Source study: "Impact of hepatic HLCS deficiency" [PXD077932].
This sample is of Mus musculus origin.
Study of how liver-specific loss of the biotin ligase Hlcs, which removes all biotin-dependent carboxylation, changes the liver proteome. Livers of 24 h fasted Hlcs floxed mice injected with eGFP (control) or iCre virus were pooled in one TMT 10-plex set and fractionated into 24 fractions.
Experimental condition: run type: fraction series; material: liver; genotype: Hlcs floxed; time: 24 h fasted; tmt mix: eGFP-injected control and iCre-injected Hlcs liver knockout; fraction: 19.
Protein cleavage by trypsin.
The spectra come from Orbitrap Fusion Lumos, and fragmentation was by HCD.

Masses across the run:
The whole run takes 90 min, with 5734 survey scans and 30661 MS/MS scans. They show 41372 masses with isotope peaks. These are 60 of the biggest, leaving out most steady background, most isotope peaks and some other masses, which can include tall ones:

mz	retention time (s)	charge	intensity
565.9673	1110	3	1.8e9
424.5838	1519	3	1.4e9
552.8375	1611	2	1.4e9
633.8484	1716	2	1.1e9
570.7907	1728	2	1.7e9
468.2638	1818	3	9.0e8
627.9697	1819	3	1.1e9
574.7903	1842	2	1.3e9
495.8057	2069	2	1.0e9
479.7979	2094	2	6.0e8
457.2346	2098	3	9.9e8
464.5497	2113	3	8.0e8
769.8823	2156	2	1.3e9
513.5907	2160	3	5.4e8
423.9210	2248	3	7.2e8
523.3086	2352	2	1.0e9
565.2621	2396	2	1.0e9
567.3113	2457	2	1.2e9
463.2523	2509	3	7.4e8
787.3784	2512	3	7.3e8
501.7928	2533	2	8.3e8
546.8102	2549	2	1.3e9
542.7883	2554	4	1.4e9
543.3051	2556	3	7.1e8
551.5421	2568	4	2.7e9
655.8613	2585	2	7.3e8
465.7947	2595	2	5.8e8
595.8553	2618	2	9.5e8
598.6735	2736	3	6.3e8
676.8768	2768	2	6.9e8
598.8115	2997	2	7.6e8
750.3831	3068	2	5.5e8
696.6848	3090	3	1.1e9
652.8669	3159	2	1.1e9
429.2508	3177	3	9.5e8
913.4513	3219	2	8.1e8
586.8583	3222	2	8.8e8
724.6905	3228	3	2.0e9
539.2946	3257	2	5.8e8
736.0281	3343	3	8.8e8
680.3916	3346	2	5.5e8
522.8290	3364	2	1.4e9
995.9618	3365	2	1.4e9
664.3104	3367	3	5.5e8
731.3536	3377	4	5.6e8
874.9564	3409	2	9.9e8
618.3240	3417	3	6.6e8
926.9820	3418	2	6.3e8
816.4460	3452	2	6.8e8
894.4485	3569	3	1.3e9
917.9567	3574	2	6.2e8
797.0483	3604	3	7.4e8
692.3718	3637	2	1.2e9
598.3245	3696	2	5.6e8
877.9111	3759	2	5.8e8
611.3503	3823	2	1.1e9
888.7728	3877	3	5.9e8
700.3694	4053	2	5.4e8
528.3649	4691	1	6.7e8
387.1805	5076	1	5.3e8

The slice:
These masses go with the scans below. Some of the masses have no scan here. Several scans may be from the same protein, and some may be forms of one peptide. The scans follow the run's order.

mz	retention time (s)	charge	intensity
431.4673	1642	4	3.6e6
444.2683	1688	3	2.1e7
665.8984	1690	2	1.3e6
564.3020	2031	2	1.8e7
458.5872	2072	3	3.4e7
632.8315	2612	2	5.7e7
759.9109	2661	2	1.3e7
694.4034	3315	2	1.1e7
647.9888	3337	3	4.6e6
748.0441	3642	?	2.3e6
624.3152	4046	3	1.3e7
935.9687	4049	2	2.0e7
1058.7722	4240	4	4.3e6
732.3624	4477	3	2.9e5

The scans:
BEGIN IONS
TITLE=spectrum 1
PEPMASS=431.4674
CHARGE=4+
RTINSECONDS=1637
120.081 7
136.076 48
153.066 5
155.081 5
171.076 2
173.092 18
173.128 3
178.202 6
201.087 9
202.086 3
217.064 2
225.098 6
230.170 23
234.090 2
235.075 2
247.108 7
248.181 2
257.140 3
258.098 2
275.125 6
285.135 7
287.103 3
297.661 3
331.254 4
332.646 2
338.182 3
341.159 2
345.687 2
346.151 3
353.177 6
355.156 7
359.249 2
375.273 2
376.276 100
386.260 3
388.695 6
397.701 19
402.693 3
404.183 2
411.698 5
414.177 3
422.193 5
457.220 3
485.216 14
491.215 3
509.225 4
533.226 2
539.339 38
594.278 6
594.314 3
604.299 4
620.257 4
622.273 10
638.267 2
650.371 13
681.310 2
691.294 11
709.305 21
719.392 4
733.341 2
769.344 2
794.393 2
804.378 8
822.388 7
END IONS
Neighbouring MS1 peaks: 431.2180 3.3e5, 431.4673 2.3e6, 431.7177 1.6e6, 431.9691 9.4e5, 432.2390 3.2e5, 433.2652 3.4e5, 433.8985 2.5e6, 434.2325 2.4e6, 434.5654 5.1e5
What each peak is:
y1 376.276
y2 539.339
b2 201.087
b4 485.216
b5 622.273
b6 709.305
b6^2 355.156
b7 822.388
b7^2 411.698
y1-17 359.249
y3-17 650.371
b6-18 691.294
b6-18^2 346.151
b7-18 804.378
b7-18^2 402.693
a2 173.092
a4 457.220
a5 594.278
a6 681.310
a7 794.393
int. M[Oxidation]S-18 217.064
int. HS 225.098
int. M[Oxidation]S 235.075
int. FH-28 257.140
int. HH 275.125
int. FH 285.135
int. HSI 338.182
int. EFH 414.177
int. FHH 422.193
int. FHHS 509.225
immonium F 120.081
immonium Y 136.076
tag ion 230.170
What it could be:
- AEFHHSIM[Oxidation]SQYK[TMT6plex] [99%]

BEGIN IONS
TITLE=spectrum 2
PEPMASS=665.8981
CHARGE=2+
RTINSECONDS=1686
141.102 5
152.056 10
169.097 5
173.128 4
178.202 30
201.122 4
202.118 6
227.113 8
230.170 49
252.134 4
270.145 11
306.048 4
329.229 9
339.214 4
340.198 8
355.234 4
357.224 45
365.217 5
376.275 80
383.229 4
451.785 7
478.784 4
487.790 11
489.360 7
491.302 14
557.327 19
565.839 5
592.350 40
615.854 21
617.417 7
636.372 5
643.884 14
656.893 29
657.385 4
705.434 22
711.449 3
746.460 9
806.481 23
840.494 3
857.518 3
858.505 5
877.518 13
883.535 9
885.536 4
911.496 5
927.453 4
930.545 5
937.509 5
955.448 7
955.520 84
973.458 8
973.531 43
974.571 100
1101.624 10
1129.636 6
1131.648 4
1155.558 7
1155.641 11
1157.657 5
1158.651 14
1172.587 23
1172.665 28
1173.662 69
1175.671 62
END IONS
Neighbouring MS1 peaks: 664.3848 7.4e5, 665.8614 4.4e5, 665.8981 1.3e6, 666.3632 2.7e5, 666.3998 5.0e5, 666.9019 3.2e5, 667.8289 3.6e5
What each peak is:
y1 376.275
y2 491.302
y3 592.350
y4 705.434
y5 806.481
y6 877.518
y7 974.571
y7^2 487.790
y8^2 565.839
b2 201.122
b3 357.224
b8 840.494
b9 955.520
y7-18^2 478.784
y8-17^2 557.327
b3-18 339.214
b3-17 340.198
b9-18 937.509
a2 173.128
a3 329.229
precursor-18^2 656.893
precursor-17^2 657.385
int. PA-28 141.102
int. PA 169.097
int. PAT-18 252.134
int. PAT 270.145
int. PATI 383.229
tag ion 230.170
What it could be:
- LSRPATITDK[TMT6plex] [99%]

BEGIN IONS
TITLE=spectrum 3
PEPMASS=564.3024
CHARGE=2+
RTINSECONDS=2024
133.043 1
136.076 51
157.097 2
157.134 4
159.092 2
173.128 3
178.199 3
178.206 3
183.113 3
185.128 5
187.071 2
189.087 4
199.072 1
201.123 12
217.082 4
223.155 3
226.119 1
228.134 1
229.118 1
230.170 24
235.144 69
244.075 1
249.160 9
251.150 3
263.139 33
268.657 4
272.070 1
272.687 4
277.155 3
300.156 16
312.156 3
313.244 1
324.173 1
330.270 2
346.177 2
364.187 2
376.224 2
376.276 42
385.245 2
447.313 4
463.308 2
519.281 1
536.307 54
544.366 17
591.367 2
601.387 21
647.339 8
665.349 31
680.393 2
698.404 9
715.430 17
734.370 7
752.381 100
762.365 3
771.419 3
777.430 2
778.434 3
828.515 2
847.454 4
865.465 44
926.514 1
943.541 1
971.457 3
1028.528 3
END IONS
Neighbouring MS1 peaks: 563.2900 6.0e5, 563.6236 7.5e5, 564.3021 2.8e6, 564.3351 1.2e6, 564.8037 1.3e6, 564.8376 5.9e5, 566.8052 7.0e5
What each peak is:
y1 376.276
y2 536.307
y3 665.349
y4 752.381
y5 865.465
y6 1028.528
b2 263.139
b3 376.224
y2-17 519.281
y3-18 647.339
y4-18 734.370
y5-18 847.454
a2 235.144
int. LS-28 173.128
int. LS-18 183.113
int. SE-28 189.087
int. SE-18 199.072
int. LS 201.123
int. SE 217.082
int. YL-28 249.160
int. YL 277.155
int. YLS-18 346.177
int. YLS 364.187
immonium C(cam) 133.043
immonium Y 136.076
tag ion 230.170
What it could be:
- VYLSEC[Carbamidomethyl]K[TMT6plex] [99%]

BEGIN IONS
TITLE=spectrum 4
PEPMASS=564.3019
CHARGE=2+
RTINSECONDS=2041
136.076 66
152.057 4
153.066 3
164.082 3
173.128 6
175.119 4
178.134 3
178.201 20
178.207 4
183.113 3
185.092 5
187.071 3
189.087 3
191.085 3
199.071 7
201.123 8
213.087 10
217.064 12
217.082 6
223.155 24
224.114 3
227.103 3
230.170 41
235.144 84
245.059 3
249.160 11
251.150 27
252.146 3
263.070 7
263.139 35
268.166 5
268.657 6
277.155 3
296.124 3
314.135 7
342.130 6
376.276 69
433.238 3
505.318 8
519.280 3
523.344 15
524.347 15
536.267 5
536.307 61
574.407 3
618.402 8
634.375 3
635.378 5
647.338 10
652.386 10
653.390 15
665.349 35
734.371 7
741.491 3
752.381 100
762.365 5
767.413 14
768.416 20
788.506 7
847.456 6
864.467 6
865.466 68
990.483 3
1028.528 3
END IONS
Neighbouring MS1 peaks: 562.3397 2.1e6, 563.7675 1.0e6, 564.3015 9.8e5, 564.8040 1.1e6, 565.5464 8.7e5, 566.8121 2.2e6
Same precursor as scan 3 and at about the same time. Shared peaks include that scan's b2, y1, y2, y3, y4, y5 and y6.
What each peak is:
y1 376.276
y2 536.307
y3 665.349
y4 752.381
y5 865.466
y5^2 433.238
y6 1028.528
b2 263.139
y2-17 519.280
y3-18 647.338
y4-18 734.371
y5-18 847.456
a2 235.144
int. LS-28 173.128
int. LS-18 183.113
int. SE-28 189.087
int. SE-18 199.071
int. LS 201.123
int. SE 217.082
int. YL-28 249.160
int. YL 277.155
immonium Y 136.076
tag ion 230.170
What it could be:
- VYLSEC[Carbamidomethyl]K[TMT6plex] [99%]

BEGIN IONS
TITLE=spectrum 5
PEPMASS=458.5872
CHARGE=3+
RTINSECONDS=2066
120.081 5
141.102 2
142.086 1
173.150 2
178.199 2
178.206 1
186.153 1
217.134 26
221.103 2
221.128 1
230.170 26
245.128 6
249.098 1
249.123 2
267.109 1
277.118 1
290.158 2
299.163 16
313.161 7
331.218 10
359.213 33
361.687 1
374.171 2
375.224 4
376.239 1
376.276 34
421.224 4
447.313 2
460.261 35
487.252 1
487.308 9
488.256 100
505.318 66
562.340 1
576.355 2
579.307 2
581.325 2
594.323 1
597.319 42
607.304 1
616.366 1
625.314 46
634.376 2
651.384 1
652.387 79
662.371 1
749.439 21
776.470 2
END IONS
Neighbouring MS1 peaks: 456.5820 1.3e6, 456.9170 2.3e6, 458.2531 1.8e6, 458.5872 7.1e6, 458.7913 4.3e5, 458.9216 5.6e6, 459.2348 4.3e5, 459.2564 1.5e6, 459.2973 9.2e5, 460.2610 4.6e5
What each peak is:
y1 376.276
y2 505.318
y3 652.387
y4 749.439
y4^2 375.224
b1 359.213
b2 488.256
b3 625.314
b3^2 313.161
b4^2 361.687
y2-18 487.308
y3-18 634.376
b3-18 607.304
a1 331.218
a2 460.261
a3 597.319
int. PF-28 217.134
int. PF 245.128
int. EH-18 249.098
int. FE-28 249.123
int. EH 267.109
int. FE 277.118
int. PFE 374.171
immonium F 120.081
tag ion 230.170
What it could be:
- [TMT6plex]-EEHPFEK[TMT6plex] [99%]

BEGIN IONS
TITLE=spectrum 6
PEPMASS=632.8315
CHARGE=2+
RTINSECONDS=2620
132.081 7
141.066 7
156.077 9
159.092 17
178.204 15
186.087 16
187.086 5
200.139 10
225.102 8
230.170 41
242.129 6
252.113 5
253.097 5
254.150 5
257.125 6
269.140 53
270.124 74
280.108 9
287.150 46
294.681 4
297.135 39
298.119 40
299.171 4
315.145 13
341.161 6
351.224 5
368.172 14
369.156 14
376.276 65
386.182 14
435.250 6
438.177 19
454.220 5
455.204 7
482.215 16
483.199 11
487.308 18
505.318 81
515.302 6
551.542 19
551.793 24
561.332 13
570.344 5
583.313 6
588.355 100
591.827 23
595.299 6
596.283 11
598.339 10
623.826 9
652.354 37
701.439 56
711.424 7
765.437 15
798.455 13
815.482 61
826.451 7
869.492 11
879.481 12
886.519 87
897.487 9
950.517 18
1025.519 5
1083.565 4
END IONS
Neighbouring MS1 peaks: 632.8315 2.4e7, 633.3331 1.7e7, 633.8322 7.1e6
What each peak is:
y1 376.276
y2 505.318
y3 652.354
y4 765.437
y5 879.481
y6 950.517
b2 315.145
b3 386.182
y2-18 487.308
y3-64 588.355
y4-64 701.439
y5-64 815.482
y6-64 886.519
b2-18 297.135
b2-17 298.119
b3-18 368.172
b3-17 369.156
b4-18 482.215
b4-17 483.199
b5-18 595.299
b5-17 596.283
a2 287.150
precursor-18^2 623.826
int. ANL 299.171
immonium W 159.092
tag ion 230.170
What it could be:
- QWANLM[Oxidation]EK[TMT6plex] [99%]

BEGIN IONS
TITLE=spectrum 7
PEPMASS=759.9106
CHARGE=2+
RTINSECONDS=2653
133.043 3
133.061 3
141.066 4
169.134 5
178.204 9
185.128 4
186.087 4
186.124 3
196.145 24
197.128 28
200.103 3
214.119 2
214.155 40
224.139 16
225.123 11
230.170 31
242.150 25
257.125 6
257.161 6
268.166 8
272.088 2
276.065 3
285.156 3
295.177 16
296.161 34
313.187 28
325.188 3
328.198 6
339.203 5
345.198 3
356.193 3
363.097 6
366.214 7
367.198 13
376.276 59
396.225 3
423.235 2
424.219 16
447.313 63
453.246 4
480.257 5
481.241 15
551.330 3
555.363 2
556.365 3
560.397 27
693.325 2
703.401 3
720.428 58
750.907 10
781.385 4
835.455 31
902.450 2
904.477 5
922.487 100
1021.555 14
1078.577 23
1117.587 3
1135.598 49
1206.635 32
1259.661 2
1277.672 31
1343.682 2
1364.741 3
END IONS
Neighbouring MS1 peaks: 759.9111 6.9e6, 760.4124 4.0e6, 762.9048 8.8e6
What each peak is:
y1 376.276
y2 447.313
y3 560.397
y4 720.428
y5 835.455
y6 922.487
y7 1021.555
y8 1078.577
y9 1135.598
y10 1206.635
y11 1277.672
b2 242.150
b3 313.187
y4-17 703.401
y6-18 904.477
y9-18 1117.587
y11-18 1259.661
b2-18 224.139
b2-17 225.123
b3-18 295.177
b3-17 296.161
b4-18 366.214
b4-17 367.198
b5-18 423.235
b5-17 424.219
b6-18 480.257
b6-17 481.241
b9-18 781.385
a2 214.155
precursor-18^2 750.907
int. LA 185.128
int. AGG 186.087
int. AAG 200.103
int. GGV 214.119
int. AAGG 257.125
int. DC[Carbamidomethyl] 276.065
int. AGGV 285.156
int. SDC[Carbamidomethyl] 363.097
immonium C(cam) 133.043
tag ion 230.170
What it could be:
- QLAAGGVSDC[Carbamidomethyl]LAK[TMT6plex] [99%]

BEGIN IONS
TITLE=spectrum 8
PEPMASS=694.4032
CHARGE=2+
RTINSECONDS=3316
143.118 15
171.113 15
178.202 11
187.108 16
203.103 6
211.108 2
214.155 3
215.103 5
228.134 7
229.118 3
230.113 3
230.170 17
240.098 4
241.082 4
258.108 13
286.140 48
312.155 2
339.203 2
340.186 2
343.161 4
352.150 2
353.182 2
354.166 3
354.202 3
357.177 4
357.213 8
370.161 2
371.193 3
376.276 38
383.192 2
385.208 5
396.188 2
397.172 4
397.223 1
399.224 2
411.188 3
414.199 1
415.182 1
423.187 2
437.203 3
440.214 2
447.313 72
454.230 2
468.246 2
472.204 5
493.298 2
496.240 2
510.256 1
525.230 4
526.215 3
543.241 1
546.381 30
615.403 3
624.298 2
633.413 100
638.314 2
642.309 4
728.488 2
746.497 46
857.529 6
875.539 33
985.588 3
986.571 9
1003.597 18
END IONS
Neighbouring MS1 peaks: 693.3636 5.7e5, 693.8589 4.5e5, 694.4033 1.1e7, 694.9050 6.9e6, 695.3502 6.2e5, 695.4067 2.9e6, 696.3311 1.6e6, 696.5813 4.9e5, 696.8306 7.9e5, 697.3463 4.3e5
What each peak is:
y1 376.276
y2 447.313
y3 546.381
y4 633.413
y5 746.497
y6 875.539
y7 1003.597
b2 171.113
b3 286.140
b4 385.208
b6 642.309
y4-18 615.403
y5-18 728.488
y6-18 857.529
y7-18 985.588
y7-17 986.571
y7-18^2 493.298
b5-17 496.240
b6-18 624.298
a2 143.118
a4 357.213
int. SV 187.108
int. DV 215.103
int. VQ 228.134
int. LD 229.118
int. QE-28 230.113
int. QE-18 240.098
int. QE 258.108
int. DVQ 343.161
int. QEI-18 353.182
int. VQE 357.177
int. QEI 371.193
int. DVQE 472.204
tag ion 230.170
What it could be:
- GLDVQEISVAK[TMT6plex] [99%]

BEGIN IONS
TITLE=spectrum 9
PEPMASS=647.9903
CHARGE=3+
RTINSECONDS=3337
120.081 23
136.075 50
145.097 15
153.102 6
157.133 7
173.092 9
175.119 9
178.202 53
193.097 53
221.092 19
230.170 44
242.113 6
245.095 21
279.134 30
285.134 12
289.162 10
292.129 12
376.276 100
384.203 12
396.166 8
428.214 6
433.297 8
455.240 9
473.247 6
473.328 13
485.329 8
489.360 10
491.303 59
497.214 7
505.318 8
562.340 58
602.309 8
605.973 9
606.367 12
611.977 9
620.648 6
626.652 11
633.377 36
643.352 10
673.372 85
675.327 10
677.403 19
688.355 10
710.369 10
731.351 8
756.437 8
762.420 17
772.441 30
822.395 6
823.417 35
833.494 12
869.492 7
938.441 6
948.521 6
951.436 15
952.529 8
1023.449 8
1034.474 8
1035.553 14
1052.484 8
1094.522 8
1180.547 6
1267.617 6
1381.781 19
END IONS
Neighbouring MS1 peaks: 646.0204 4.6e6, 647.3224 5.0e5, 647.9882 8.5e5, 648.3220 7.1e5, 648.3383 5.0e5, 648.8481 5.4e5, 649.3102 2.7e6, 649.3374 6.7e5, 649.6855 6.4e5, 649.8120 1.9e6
What each peak is:
y1 376.276
y2 491.303
y3 562.340
y4 633.377
y5 762.420
b2 221.092
b3 292.129
b6 675.327
b7 822.395
b8 951.436
b9 1052.484
b10 1180.547
b9-18 1034.474
a2 193.097
int. HF 285.134
int. FVH 384.203
int. AFVH 455.240
immonium F 120.081
immonium Y 136.075
tag ion 230.170
What it could be:
- GYAFVHFETQEAADK[TMT6plex] [99%]

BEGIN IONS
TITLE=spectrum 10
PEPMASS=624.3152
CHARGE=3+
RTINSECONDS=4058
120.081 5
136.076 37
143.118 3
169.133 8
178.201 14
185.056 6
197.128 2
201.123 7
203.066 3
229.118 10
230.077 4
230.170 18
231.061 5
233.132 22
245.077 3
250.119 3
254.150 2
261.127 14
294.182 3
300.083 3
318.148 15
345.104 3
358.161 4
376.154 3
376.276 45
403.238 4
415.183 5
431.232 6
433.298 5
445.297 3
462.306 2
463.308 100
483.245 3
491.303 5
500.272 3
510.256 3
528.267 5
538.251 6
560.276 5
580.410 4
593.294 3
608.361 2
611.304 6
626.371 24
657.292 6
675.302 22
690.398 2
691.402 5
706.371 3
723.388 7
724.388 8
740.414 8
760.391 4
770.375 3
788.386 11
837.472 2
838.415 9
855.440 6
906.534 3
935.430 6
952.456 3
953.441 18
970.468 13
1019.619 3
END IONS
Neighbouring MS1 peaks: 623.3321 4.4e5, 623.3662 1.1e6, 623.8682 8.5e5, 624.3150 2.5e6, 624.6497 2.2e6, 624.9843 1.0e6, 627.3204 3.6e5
What each peak is:
y1 376.276
y2 463.308
y3 626.371
y4 740.414
y5 855.440
y6 970.468
b2 261.127
b3 318.148
b4 431.232
b5 560.276
b6 675.302
b7 788.386
y2-18 445.297
y3-18 608.361
y4-17 723.388
y5-17 838.415
y6-18 952.456
y6-17 953.441
b2-64 197.128
b3-64 254.150
b6-64 611.304
b6-18 657.292
b7-64 724.388
b7-18 770.375
b8-64 837.472
a2 233.132
a4 403.238
a7 760.391
int. DL-28 201.123
int. DD-28 203.066
int. DL 229.118
int. DN 230.077
int. DD 231.061
int. ED 245.077
int. DDN 345.104
int. LED 358.161
int. GLED 415.183
immonium Y 136.076
tag ion 230.170
What it could be:
- M[Oxidation]IGLEDLIDDNYSK[TMT6plex] [99%]

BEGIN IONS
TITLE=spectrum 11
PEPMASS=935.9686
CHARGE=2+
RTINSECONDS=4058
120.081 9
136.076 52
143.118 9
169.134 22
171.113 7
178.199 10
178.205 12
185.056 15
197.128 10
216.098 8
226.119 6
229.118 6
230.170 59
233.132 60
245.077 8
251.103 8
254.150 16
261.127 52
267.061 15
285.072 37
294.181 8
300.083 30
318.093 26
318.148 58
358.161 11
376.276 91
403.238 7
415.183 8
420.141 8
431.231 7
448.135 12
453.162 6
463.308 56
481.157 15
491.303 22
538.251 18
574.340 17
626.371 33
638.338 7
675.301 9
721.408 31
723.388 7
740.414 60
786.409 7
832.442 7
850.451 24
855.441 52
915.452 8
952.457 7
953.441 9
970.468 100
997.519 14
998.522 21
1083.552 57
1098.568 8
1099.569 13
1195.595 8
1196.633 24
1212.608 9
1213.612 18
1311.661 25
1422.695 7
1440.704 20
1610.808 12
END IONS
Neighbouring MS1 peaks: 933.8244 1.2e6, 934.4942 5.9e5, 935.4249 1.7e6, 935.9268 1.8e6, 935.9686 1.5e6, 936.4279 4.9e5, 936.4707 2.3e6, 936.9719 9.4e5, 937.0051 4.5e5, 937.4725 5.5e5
Same neutral mass as scan 10, at another charge and at about the same time. Shared peaks include that scan's b4, b6, y1, y2, y3, y4, y5 and y6.
What each peak is:
y1 376.276
y2 463.308
y3 626.371
y4 740.414
y5 855.441
y6 970.468
y7 1083.552
y8 1196.633
y9 1311.661
y10 1440.704
y12 1610.808
b2 261.127
b3 318.148
b4 431.231
b6 675.301
y4-17 723.388
y6-18 952.457
y6-17 953.441
y10-18 1422.695
b2-64 197.128
b3-64 254.150
a2 233.132
a4 403.238
int. IG-28 143.118
int. IG 171.113
int. DL 229.118
int. ED 245.077
int. YS 251.103
int. LED 358.161
int. GLED 415.183
immonium Y 136.076
tag ion 230.170
What it could be:
- M[Oxidation]IGLEDLIDDNYSK[TMT6plex] [99%]

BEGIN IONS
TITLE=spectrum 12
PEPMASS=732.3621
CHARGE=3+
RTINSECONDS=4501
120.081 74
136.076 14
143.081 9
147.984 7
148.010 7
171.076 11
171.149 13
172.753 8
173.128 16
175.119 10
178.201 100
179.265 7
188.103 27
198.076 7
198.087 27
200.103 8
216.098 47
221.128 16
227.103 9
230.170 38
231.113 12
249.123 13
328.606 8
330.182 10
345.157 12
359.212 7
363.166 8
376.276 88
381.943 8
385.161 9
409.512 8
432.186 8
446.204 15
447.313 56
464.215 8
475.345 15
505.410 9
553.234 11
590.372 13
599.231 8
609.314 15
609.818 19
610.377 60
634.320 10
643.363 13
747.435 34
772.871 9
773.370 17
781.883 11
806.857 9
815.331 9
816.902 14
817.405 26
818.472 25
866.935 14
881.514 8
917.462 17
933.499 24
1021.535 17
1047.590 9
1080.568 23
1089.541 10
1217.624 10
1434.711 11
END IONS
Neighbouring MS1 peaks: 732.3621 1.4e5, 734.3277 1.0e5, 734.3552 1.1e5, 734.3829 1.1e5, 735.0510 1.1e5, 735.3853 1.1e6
What each peak is:
y1 376.276
y2 447.313
y3 610.377
y4 747.435
y5 818.472
y6 933.499
y7 1080.568
y8 1217.624
y8^2 609.314
y12^2 816.902
b2 216.098
b3 363.166
b4 464.215
b6 634.320
y11-17^2 772.871
b2-18 198.087
b3-18 345.157
b4-18 446.204
a2 188.103
int. AQ 200.103
int. TF-28 221.128
int. TF-18 231.113
int. TF 249.123
immonium F 120.081
immonium Y 136.076
tag ion 230.170
y8^2 iso1 609.818
y12^2 iso1 817.405
What it could be:
- NTFTVAQSEHFDAHYAK[TMT6plex] [99%]

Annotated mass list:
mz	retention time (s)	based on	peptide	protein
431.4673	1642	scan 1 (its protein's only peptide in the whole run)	AEFHHSIM[Oxidation]SQYK[TMT6plex]	DSG1 of Homo sapiens, a contaminant (rests on one peptide)
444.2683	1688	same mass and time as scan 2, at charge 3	LSRPATITDK[TMT6plex]	Plg
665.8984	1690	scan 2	LSRPATITDK[TMT6plex]	Plg
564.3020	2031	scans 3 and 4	VYLSEC[Carbamidomethyl]K[TMT6plex]	Plg
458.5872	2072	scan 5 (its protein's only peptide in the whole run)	[TMT6plex]-EEHPFEK[TMT6plex]	Gabarap (rests on one peptide)
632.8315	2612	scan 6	QWANLM[Oxidation]EK[TMT6plex]	Apoe
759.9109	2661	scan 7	QLAAGGVSDC[Carbamidomethyl]LAK[TMT6plex]	Plg
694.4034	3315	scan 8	GLDVQEISVAK[TMT6plex]	Plg
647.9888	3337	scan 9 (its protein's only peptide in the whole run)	GYAFVHFETQEAADK[TMT6plex]	Pabpc4 (rests on one peptide)
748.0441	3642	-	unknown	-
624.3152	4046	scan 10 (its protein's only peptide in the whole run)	M[Oxidation]IGLEDLIDDNYSK[TMT6plex]	Fggy (rests on one peptide)
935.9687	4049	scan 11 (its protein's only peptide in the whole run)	M[Oxidation]IGLEDLIDDNYSK[TMT6plex]	Fggy (rests on one peptide)
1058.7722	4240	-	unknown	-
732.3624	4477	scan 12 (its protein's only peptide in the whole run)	NTFTVAQSEHFDAHYAK[TMT6plex]	Sult1a1 (rests on one peptide)

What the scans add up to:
- Scans 2, 3, 4, 7 and 8: 4 peptides of Plasminogen (Plg, P20918). These scans cover residues 40-52, 98-104, 648-658 and 673-682 of its 812 residues.